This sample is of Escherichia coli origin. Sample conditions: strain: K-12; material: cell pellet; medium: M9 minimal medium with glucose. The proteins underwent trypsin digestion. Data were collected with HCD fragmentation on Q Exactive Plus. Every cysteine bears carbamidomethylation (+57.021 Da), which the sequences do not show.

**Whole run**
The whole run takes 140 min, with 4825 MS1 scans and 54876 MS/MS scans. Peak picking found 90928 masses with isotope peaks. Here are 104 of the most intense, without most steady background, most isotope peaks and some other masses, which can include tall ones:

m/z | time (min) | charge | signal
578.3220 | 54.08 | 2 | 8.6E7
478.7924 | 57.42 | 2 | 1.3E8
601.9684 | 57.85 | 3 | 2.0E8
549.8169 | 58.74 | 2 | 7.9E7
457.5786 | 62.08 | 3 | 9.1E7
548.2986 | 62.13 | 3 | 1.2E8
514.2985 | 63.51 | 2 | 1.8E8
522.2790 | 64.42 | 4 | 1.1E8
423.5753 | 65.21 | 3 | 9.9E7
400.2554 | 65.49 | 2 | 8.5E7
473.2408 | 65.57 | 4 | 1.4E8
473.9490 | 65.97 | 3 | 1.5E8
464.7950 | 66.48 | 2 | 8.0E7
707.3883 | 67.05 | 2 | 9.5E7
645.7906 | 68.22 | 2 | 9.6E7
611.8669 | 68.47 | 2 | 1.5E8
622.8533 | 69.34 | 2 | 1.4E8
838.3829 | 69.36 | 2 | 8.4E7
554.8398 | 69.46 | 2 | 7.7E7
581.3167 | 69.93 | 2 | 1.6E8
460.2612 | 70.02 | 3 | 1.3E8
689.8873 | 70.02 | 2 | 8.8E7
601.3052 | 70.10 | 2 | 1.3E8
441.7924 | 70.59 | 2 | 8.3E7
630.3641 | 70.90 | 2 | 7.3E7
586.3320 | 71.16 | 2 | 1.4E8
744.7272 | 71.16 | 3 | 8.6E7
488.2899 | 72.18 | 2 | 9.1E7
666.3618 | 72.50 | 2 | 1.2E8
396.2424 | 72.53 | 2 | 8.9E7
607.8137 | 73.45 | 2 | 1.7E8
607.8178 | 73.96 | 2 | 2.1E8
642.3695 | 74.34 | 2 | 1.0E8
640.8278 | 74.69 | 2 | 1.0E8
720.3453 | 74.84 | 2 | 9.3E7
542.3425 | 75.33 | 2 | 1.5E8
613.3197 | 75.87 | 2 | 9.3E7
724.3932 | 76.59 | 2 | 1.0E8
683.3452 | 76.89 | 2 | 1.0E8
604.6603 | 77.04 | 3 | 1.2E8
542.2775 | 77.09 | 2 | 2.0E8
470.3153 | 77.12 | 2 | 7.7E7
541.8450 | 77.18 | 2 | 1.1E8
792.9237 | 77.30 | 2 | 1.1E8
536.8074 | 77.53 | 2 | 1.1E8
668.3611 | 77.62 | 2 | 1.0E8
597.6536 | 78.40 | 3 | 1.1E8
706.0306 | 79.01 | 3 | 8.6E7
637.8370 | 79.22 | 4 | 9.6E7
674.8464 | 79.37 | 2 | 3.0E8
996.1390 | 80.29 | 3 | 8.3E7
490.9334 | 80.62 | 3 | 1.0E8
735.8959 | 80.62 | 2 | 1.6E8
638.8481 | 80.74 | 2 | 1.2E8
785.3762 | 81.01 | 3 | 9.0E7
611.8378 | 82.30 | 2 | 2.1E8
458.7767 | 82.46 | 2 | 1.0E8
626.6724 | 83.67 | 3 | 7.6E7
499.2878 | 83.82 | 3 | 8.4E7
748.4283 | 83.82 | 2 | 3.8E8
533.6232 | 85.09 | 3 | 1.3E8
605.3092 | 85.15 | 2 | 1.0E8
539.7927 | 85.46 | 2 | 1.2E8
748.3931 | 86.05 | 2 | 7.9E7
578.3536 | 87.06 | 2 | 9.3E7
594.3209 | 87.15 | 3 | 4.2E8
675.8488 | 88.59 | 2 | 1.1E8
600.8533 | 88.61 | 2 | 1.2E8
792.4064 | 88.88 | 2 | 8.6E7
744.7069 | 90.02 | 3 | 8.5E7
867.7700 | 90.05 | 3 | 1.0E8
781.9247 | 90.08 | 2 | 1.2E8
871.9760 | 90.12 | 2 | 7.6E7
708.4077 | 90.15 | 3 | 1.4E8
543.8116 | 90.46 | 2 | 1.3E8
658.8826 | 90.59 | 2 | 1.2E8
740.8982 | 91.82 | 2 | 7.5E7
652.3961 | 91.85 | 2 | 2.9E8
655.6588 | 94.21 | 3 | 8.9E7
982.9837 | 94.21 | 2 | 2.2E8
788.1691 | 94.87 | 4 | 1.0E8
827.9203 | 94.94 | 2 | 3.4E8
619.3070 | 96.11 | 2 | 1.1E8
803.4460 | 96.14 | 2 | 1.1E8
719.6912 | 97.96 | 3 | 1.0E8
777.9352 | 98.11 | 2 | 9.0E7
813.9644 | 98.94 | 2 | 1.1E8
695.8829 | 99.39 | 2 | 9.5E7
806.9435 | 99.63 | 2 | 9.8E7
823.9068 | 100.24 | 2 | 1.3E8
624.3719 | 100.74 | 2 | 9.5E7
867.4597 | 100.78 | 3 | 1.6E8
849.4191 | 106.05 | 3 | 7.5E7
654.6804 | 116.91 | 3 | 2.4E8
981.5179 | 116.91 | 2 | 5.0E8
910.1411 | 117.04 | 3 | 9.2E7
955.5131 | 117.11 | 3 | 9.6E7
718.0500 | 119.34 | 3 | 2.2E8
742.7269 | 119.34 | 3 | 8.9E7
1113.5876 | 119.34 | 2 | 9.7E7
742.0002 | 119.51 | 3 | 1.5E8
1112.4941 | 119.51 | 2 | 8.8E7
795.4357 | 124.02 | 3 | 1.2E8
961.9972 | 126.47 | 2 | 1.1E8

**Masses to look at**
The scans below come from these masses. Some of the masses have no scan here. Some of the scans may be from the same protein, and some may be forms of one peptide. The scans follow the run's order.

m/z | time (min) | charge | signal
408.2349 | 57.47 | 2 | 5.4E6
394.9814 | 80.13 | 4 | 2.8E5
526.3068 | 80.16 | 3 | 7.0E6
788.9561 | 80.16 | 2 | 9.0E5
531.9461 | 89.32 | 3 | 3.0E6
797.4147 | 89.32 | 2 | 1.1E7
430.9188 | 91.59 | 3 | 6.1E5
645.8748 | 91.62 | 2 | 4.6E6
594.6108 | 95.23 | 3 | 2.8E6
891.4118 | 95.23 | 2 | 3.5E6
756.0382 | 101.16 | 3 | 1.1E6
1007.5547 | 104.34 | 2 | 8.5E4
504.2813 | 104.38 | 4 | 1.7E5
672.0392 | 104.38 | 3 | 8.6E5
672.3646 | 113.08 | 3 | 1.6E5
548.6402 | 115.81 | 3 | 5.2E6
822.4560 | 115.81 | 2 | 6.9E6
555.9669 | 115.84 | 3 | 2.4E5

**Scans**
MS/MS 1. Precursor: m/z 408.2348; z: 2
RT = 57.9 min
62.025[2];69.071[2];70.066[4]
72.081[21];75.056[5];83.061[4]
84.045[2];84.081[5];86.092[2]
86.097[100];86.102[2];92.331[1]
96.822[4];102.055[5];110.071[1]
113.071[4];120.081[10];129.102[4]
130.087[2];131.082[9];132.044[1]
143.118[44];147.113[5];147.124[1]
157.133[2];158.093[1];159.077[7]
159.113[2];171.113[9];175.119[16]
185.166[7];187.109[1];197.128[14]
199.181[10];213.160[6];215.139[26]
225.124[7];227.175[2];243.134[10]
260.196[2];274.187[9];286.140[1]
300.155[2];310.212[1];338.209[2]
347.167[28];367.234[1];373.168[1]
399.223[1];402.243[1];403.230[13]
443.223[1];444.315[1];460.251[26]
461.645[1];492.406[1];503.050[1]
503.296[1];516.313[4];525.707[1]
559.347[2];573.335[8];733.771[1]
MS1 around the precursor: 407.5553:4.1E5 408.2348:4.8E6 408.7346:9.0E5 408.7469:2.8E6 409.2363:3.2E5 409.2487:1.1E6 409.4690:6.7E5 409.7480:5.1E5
Possible peptides: unassigned

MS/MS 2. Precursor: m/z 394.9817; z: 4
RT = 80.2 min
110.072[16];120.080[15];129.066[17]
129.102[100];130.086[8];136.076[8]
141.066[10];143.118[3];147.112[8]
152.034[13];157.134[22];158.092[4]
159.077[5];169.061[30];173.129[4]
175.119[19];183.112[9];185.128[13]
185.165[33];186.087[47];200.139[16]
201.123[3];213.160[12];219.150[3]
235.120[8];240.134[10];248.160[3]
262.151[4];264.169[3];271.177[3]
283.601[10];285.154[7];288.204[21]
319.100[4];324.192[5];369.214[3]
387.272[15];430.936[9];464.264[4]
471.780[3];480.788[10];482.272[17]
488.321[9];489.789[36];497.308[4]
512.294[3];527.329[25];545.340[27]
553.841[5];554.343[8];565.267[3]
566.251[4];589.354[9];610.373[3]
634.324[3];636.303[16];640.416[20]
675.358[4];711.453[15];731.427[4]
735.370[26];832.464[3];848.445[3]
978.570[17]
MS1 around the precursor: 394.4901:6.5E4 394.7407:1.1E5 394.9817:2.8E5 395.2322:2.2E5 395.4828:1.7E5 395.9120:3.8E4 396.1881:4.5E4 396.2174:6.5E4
Possible peptides:
1) TGKYDAVIALGTVIR: firm
From: 6,7-dimethyl-8-ribityllumazine synthase (ribH, P61717)
Peak annotations:
* 545.340 = y5
* 735.370 = b7
* 527.329 = y5-18
* 288.204 = y2
* 640.416 = y6-18
* 175.119 = y1
* 636.303 = b6
* 387.272 = y3
* 711.453 = y7-18
* 141.066 = b2-18
* 488.321 = y4
* 136.076 = Imm-Y
* 159.077 = b2
* 158.092 = y1-17
* 271.177 = y2-17
* 848.445 = b8
* 565.267 = b5
* 264.169 = y5-18^2

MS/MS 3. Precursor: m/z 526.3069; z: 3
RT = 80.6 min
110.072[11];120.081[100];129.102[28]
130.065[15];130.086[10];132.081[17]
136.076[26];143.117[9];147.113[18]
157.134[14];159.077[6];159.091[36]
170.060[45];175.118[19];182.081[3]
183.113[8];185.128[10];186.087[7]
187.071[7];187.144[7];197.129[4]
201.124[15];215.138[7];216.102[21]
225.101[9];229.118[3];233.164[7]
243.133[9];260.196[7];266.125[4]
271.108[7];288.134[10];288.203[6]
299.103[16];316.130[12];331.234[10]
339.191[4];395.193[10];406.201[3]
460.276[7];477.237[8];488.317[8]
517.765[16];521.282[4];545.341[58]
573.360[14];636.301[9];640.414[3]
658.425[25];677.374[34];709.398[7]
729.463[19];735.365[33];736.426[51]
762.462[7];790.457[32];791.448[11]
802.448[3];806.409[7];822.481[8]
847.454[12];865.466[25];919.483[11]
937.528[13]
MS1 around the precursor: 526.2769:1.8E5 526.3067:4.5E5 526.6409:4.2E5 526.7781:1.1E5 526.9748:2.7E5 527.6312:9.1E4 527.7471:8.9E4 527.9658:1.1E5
Same neutral mass as scan 2, in a different charge state and at about the same time. Recurring here: scan 2's b2, b6, b7, y1, y2, y4 and y5.
Possible peptides:
1) TGKYDAVIALGTVIR: firm
From: 6,7-dimethyl-8-ribityllumazine synthase (ribH, P61717)
Peak annotations:
* 545.341 = y5
* 735.365 = b7
* 136.076 = Imm-Y
* 658.425 = y6
* 729.463 = y7
* 175.118 = y1
* 919.483 = b9
* 636.301 = b6
* 488.317 = y4
* 159.077 = b2
* 288.203 = y2
* 640.414 = y6-18

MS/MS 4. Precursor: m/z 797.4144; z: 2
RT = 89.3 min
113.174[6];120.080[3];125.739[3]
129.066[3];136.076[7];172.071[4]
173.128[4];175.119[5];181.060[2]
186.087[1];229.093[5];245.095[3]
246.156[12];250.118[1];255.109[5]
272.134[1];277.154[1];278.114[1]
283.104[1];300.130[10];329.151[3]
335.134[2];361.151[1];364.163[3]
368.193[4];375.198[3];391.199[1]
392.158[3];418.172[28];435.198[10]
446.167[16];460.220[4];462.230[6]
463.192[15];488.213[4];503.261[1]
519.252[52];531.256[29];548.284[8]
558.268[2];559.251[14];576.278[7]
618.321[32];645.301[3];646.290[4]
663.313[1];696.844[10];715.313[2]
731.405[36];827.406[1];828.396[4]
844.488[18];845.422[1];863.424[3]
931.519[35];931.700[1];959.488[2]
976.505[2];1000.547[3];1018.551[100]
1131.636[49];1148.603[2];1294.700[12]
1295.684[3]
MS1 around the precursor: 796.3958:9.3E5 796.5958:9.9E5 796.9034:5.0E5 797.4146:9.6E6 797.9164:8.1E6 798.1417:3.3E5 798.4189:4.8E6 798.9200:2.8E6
Possible peptides:
1) AGGNYLSSLLVGSEAR: firm
From: Branched-chain-amino-acid aminotransferase (ilvE, P0AB82)
Peak annotations:
* 1018.551 = y10
* 519.252 = y5
* 1131.636 = y11
* 731.405 = y7
* 931.519 = y9
* 618.321 = y6
* 844.488 = y8
* 446.167 = b5-17
* 463.192 = b5
* 559.251 = b6-17
* 246.156 = y2
* 1294.700 = y12
* 300.130 = b4
* 435.198 = a5
* 548.284 = a6
* 136.076 = Imm-Y
* 576.278 = b6
* 462.230 = y4
* 229.093 = internal GGN
* 175.119 = y1
* 172.071 = internal GN
* 129.066 = b2
* 392.158 = internal GGNY
* 375.198 = y3
* 645.301 = b7-18
* 863.424 = b9
* 1000.547 = y10-18
* 558.268 = b6-18
* 976.505 = b10
* 335.134 = internal GNY
* 959.488 = b10-17
* 278.114 = internal NY
* 250.118 = internal NY-28
* 283.104 = b4-17
* 186.087 = b3
* 272.134 = a4
* 845.422 = b9-18
* 277.154 = internal YL
* 663.313 = b7
* 391.199 = internal NYL

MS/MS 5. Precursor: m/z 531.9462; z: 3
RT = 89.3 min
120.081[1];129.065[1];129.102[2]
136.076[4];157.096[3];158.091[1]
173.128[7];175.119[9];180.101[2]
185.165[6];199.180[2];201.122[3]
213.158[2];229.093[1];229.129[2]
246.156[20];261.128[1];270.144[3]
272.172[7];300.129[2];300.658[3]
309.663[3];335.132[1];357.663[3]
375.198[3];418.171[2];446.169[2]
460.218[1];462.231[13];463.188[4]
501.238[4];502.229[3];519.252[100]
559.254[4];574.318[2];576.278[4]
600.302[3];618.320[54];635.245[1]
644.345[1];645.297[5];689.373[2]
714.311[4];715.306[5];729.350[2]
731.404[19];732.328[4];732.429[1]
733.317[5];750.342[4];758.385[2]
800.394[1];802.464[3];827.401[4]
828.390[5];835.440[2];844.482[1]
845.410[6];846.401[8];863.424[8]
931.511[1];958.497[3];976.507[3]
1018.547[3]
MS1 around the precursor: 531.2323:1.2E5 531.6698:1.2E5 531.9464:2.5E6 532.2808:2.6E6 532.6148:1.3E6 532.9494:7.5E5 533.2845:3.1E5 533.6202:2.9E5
Same neutral mass as scan 4, at another charge and at about the same time. The peaks in common include that scan's y3, y4, y5, y6, y7, y8, y9 and y10.
Possible peptides:
1) AGGNYLSSLLVGSEAR: firm
From: Branched-chain-amino-acid aminotransferase (ilvE, P0AB82)
Peak annotations:
* 519.252 = y5
* 618.320 = y6
* 246.156 = y2
* 731.404 = y7
* 462.231 = y4
* 175.119 = y1
* 863.424 = b9
* 846.401 = b9-17
* 173.128 = internal LS-28
* 845.410 = b9-18
* 185.165 = internal LV-28
* 733.317 = b8-17
* 645.297 = b7-18
* 576.278 = b6
* 463.188 = b5
* 501.238 = y5-18
* 750.342 = b8
* 559.254 = b6-17
* 732.328 = b8-18
* 136.076 = Imm-Y
* 976.507 = b10
* 300.658 = y6-18^2
* 375.198 = y3
* 309.663 = y6^2
* 502.229 = y5-17
* 1018.547 = y10
* 958.497 = b10-18
* 157.096 = internal VG
* 201.122 = internal LS
* 213.158 = internal LV
* 446.169 = b5-17
* 229.129 = y2-17
* 300.129 = b4
* 129.102 = internal VG-28
* 931.511 = y9
* 158.091 = a3
* 335.132 = internal GNY
* 229.093 = internal GGN
* 844.482 = y8
* 129.065 = b2

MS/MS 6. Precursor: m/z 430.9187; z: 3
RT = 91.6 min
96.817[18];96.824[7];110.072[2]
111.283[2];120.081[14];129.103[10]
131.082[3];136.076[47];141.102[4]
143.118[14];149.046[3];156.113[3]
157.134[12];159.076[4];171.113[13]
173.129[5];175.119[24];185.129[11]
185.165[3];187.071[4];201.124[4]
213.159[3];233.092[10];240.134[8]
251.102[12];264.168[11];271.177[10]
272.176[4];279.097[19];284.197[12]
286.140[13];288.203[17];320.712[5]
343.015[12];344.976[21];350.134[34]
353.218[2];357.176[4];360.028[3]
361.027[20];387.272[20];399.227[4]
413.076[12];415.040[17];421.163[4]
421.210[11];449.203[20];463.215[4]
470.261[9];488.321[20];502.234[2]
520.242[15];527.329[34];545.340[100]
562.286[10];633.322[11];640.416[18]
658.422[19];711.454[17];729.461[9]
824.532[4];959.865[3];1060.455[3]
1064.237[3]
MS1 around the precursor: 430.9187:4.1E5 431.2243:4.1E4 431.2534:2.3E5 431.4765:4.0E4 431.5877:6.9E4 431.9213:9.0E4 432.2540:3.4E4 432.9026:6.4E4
Against scan 2, this peptide measures about 286.16 Da lighter. Recurring here: that scan's y1, y2, y3, y4 and y5. Shifted by that mass: that scan's b5 to 279.097 (b2 here), b6 to 350.134 (b3 here), b7 to 449.203 (b4 here), b8 to 562.286 (b5 here).
Possible peptides:
1) YDAVIALGTVIR: firm
From: 6,7-dimethyl-8-ribityllumazine synthase (ribH, P61717)
Peak annotations:
* 545.340 = y5
* 136.076 = Imm-Y
* 350.134 = b3
* 527.329 = y5-18
* 175.119 = y1
* 449.203 = b4
* 488.321 = y4
* 387.272 = y3
* 658.422 = y6
* 279.097 = b2
* 640.416 = y6-18
* 711.454 = y7-18
* 288.203 = y2
* 143.118 = internal AV-28
* 171.113 = internal AV
* 286.140 = internal DAV
* 157.134 = internal IA-28
* 284.197 = internal AVI
* 251.102 = a2
* 185.129 = internal IA
* 264.168 = y5-18^2
* 421.210 = a4
* 633.322 = b6
* 562.286 = b5
* 271.177 = y2-17
* 729.461 = y7
* 173.129 = internal TV-28
* 320.712 = y6-18^2
* 824.532 = y8-18
* 187.071 = internal DA
* 159.076 = internal GT
* 201.124 = internal TV
* 213.159 = internal VI
* 131.082 = internal GT-28
* 185.165 = internal VI-28

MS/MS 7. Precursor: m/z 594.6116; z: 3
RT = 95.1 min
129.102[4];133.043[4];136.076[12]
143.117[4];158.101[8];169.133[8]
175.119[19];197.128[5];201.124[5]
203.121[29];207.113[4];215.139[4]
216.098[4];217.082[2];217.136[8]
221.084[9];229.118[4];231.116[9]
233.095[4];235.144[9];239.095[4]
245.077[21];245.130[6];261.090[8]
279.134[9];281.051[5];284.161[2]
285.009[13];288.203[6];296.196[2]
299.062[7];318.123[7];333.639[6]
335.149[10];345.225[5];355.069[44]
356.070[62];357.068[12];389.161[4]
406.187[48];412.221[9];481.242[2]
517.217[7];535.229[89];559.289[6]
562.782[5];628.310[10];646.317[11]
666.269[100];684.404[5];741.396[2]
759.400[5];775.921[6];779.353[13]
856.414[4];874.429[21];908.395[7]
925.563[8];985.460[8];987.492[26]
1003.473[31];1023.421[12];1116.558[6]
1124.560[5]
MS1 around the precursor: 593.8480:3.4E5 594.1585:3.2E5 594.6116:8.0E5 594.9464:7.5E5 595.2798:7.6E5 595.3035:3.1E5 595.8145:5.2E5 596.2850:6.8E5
Possible peptides:
1) FPVSQSIDELMEACR: firm
From: Branched-chain-amino-acid aminotransferase (ilvE, P0AB82)
Peak annotations:
* 666.269 = y5
* 535.229 = y4
* 406.187 = y3
* 1003.473 = b9
* 245.077 = internal DE
* 874.429 = b8
* 175.119 = y1
* 779.353 = y6
* 1023.421 = y8
* 646.317 = b6
* 335.149 = y2
* 628.310 = b6-18
* 412.221 = internal PVSQ
* 985.460 = b9-18
* 261.090 = internal ME
* 169.133 = internal PV-28
* 217.136 = a2
* 517.217 = y4-18
* 908.395 = y7
* 318.123 = y2-17
* 1116.558 = b10
* 559.289 = b5
* 333.639 = y5^2
* 245.130 = b2
* 759.400 = b7
* 201.124 = internal SI
* 197.128 = internal PV
* 229.118 = internal ID
* 233.095 = internal ME-28
* 389.161 = y3-17
* 133.043 = Imm-C(cam)
* 216.098 = internal SQ
* 856.414 = b8-18
* 217.082 = internal DE-28
* 284.161 = internal PVS
* 741.396 = b7-18

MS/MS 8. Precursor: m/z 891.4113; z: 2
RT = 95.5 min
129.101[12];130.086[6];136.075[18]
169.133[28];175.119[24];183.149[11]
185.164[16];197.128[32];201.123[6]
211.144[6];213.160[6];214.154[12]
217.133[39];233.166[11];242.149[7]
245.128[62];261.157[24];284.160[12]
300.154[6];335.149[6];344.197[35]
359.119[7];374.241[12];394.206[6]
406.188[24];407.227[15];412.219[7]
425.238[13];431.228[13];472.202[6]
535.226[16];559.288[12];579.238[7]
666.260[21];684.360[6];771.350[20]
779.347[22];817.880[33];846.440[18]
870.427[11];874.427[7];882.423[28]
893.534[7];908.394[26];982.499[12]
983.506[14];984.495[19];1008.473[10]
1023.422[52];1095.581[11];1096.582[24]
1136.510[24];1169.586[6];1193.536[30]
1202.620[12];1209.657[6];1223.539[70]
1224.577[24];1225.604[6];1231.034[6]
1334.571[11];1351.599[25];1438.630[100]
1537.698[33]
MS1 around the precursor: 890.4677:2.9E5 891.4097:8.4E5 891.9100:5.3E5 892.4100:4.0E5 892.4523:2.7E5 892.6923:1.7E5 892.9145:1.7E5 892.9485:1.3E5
Same neutral mass as scan 7, in a different charge state and at about the same time. Recurring here: scan 7's b8, y1, y2, y3, y4, y6, y7 and y8.
Possible peptides:
1) FPVSQSIDELMEACR: firm
From: Branched-chain-amino-acid aminotransferase (ilvE, P0AB82)
Peak annotations:
* 1438.630 = y12
* 1223.539 = y10
* 245.128 = b2
* 1023.422 = y8
* 217.133 = a2
* 344.197 = b3
* 817.880 = y14^2
* 1537.698 = y13
* 197.128 = internal PV
* 169.133 = internal PV-28
* 908.394 = y7
* 1351.599 = y11
* 175.119 = y1
* 406.188 = y3
* 1136.510 = y9
* 779.347 = y6
* 846.440 = a8
* 535.226 = y4
* 431.228 = b4
* 284.160 = internal PVS
* 559.288 = b5
* 1334.571 = y11-17
* 412.219 = internal PVSQ
* 874.427 = b8
* 335.149 = y2
* 201.123 = internal SI

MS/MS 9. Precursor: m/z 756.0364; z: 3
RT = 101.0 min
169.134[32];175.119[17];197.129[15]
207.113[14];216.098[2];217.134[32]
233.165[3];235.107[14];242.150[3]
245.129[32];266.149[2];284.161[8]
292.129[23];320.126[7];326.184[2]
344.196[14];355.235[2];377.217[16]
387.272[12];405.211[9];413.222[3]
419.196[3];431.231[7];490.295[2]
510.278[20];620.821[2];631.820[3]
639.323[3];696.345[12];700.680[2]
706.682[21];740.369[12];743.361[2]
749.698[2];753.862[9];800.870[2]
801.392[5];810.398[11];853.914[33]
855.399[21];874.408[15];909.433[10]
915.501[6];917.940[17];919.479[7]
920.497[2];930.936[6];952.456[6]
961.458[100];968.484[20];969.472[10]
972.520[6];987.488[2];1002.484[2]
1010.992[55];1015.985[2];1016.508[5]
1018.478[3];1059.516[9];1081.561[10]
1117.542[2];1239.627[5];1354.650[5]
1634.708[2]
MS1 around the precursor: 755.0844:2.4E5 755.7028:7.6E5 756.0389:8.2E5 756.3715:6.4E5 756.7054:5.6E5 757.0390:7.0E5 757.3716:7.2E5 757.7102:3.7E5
Possible peptides:
1) FPVSQSIDELMEACRDVIR picked at isotope +1: firm
From: Branched-chain-amino-acid aminotransferase (ilvE, P0AB82)
Peak annotations:
* 961.458 = y16^2
* 1010.992 = y17^2
* 853.914 = y14^2
* 169.134 = internal PV-28
* 217.134 = a2
* 245.129 = b2
* 706.682 = y18^3
* 175.119 = y1
* 917.940 = y15^2
* 197.129 = internal PV
* 344.196 = b3
* 696.345 = y11^2
* 387.272 = y3
* 810.398 = y13^2
* 909.433 = y15-17^2
* 1059.516 = y18^2
* 753.862 = y12^2
* 284.161 = internal PVS
* 431.231 = b4
* 952.456 = y16-18^2
* 631.820 = y10^2
* 413.222 = b4-18
* 326.184 = b3-18
* 749.698 = p-18^3
* 266.149 = internal PVS-18
* 1002.484 = y17-17^2
* 216.098 = internal SQ
Likely also present: YAGLIFDMDGTILDTEPTHR/3 at m/z 755.70, with b2 235.107, b3 292.129, b4 405.211, y4 510.278, y5 639.323, y6 740.369, y7 855.399, y8 968.484, y9 1081.561, y11 1239.627

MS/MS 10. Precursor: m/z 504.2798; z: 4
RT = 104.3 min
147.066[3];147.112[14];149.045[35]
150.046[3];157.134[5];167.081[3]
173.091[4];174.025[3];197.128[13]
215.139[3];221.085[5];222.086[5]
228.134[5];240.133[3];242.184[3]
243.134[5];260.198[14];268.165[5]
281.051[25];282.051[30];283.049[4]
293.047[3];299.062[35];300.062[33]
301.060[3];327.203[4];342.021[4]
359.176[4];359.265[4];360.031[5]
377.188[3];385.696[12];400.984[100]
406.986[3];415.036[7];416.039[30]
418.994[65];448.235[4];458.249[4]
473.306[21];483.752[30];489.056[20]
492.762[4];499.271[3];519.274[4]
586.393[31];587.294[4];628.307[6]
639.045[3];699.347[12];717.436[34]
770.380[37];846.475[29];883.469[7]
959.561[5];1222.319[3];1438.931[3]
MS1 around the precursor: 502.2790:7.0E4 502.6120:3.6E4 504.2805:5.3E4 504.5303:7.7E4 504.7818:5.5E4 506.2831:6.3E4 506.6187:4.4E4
Possible peptides:
1) AGNKGAEAALTALEMINVLK: firm
From: 6,7-dimethyl-8-ribityllumazine synthase (ribH, P61717)
Peak annotations:
* 770.380 = b9
* 717.436 = y6
* 586.393 = y5
* 483.752 = b11-18^2
* 846.475 = y7
* 473.306 = y4
* 260.198 = y2
* 147.112 = y1
* 699.347 = b8
* 385.696 = b9^2
* 883.469 = b10
* 628.307 = b7
* 959.561 = y8
* 519.274 = b12-18^2
* 327.203 = internal INV
* 359.176 = internal MIN
* 492.762 = b11^2
* 359.265 = y3
* 499.271 = b6

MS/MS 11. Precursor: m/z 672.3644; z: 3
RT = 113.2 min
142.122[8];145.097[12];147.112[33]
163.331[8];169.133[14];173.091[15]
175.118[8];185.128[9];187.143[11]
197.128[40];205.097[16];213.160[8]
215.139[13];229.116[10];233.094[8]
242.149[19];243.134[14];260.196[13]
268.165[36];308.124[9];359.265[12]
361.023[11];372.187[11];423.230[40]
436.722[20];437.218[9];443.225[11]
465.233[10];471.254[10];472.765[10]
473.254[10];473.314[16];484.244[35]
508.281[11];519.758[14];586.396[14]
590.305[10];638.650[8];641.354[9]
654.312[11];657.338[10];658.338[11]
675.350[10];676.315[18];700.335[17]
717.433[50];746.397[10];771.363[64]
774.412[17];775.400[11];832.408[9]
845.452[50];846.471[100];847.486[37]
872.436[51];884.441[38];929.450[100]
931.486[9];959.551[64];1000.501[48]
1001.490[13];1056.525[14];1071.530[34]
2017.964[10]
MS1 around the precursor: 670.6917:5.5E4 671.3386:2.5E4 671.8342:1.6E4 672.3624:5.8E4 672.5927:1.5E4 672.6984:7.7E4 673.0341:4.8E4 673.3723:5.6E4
Compared with scan 10, this peptide measures about 0.98 Da heavier. Shared peaks include scan 10's y1, y2, y3, y4, y5, y6, y7 and y8. Shifted by that mass: that scan's b8 to 700.335, b9 to 771.363, b10 to 884.441.
Possible peptides:
1) AGN[Deamidated]KGAEAALTALEMINVLK: good
From: 6,7-dimethyl-8-ribityllumazine synthase (ribH, P61717)
Peak annotations:
* 846.471 = y7
* 959.551 = y8
* 771.363 = b9
* 717.433 = y6
* 884.441 = b10
* 484.244 = b11-18^2
* 147.112 = y1
* 700.335 = b8
* 473.314 = y4
* 586.396 = y5
* 1056.525 = b12
* 519.758 = b12-18^2
* 260.196 = y2
* 359.265 = y3
* 372.187 = b4

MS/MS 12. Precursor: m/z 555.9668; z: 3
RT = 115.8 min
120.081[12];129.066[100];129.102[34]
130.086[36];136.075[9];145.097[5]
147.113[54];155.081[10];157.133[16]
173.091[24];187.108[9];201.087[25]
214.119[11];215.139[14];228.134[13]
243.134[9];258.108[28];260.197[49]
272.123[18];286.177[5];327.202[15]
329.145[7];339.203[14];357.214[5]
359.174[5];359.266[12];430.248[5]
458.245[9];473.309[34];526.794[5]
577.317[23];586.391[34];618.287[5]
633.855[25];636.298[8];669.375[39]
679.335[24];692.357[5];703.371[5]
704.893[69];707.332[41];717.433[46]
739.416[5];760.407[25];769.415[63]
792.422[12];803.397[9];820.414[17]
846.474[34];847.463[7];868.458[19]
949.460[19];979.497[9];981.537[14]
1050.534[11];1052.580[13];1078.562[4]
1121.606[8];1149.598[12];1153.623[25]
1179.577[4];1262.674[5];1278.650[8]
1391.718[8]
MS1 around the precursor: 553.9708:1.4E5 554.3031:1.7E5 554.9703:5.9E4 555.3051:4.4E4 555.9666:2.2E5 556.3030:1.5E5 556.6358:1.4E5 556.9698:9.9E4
Relative to scan 10, the neutral mass is about 348.21 Da lighter. The peaks in common include scan 10's y1, y2, y3, y4, y5 and y6.
Possible peptides:
1) GAEAALTALEMINVLK, carrying a sodium ion in place of a proton (+21.982 Da) at an undetermined site: good
From: 6,7-dimethyl-8-ribityllumazine synthase (ribH, P61717)
Peak annotations:
* 129.066 = b2
* 704.893 = y13^2
* 769.415 = y14^2
* 147.113 = y1
* 260.197 = y2
* 717.433 = y6
* 669.375 = y12^2
* 130.086 = y1-17
* 586.391 = y5
* 129.102 = y1-18
* 473.309 = y4
* 258.108 = b3
* 760.407 = y14-18^2
* 1153.623 = y10
* 633.855 = y11^2
* 201.087 = internal AE
* 173.091 = internal TA
* 577.317 = y10^2
* 949.460 = b10
* 868.458 = y7
* 272.123 = internal AEA
* 327.202 = internal INV
* 981.537 = y8
* 215.139 = internal LT
* 1052.580 = y9
* 228.134 = internal IN
* 359.266 = y3
* 214.119 = internal NV
* 155.081 = internal TA-18
* 458.245 = internal MINV
* 329.145 = b4
* 359.174 = internal MIN
* 145.097 = internal TA-28
* 526.794 = y9^2
* 357.214 = internal AALT
* 286.177 = internal ALT

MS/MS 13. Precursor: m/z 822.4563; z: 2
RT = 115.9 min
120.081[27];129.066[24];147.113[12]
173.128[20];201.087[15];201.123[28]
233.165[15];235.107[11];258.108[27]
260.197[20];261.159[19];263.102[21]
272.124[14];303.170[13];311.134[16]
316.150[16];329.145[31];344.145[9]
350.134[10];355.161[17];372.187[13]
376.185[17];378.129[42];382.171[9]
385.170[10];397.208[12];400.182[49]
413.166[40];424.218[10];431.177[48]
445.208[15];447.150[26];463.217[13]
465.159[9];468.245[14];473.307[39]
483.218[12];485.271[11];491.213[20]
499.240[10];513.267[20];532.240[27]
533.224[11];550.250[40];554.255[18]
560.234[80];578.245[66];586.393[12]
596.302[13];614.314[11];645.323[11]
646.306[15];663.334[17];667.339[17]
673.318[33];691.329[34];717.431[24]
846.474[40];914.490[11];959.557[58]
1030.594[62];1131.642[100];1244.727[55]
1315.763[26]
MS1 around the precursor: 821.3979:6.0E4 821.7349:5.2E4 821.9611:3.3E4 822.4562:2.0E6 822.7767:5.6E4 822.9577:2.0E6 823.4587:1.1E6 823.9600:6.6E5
Relative to scan 12, this peptide measures about 21.98 Da lighter. The peaks in common include that scan's b2, b3, b4, y1, y2, y4, y5 and y6. Moved by the same mass: scan 12's y7 to 846.474, y8 to 959.557, y9 to 1030.594, y10 to 1131.642.
Possible peptides:
1) GAEAALTALEMINVLK: firm
From: 6,7-dimethyl-8-ribityllumazine synthase (ribH, P61717)
Peak annotations:
* 1131.642 = y10
* 1030.594 = y9
* 959.557 = y8
* 1244.727 = y11
* 400.182 = b5
* 846.474 = y7
* 473.307 = y4
* 329.145 = b4
* 258.108 = b3
* 1315.763 = y12
* 129.066 = b2
* 717.431 = y6
* 260.197 = y2
* 513.267 = b6
* 667.339 = b8-18
* 311.134 = b4-18
* 445.208 = internal ALEM
* 201.087 = internal AE
* 272.124 = internal AEA
* 372.187 = a5
* 596.302 = b7-18
* 586.393 = y5
* 147.113 = y1
* 614.314 = b7
* 485.271 = a6
* 382.171 = b5-18

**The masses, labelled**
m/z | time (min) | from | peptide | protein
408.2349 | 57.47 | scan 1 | unassigned | -
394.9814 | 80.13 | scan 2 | TGKYDAVIALGTVIR | ribH
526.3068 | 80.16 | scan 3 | TGKYDAVIALGTVIR | ribH
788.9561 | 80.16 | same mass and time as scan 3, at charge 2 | TGKYDAVIALGTVIR | ribH
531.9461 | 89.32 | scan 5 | AGGNYLSSLLVGSEAR | ilvE
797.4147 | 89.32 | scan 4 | AGGNYLSSLLVGSEAR | ilvE
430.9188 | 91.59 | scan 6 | YDAVIALGTVIR | ribH
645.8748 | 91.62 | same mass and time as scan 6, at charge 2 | YDAVIALGTVIR | ribH
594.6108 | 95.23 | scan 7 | FPVSQSIDELMEACR | ilvE
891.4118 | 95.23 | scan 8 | FPVSQSIDELMEACR | ilvE
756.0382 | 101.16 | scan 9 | FPVSQSIDELMEACRDVIR picked at isotope +1 | ilvE
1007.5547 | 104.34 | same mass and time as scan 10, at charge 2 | AGNKGAEAALTALEMINVLK | ribH
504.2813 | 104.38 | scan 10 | AGNKGAEAALTALEMINVLK | ribH
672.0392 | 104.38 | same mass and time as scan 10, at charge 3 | AGNKGAEAALTALEMINVLK | ribH
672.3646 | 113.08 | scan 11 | AGN[Deamidated]KGAEAALTALEMINVLK | ribH
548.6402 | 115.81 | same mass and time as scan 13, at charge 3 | GAEAALTALEMINVLK | ribH
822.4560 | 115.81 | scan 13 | GAEAALTALEMINVLK | ribH
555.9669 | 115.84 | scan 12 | GAEAALTALEMINVLK plus a sodium ion in place of a proton (+21.982 Da), site not determined | ribH

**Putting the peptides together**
- Scans 2, 3, 6, 10, 11, 12 and 13: 4 peptides of 6,7-dimethyl-8-ribityllumazine synthase (ribH, P61717). These scans cover residues 70-84 and 133-152 of its 156 residues.
- Scans 4, 5, 7, 8 and 9: 3 peptides of Branched-chain-amino-acid aminotransferase (ilvE, P0AB82). These scans cover residues 70-88 and 161-176 of its 309 residues.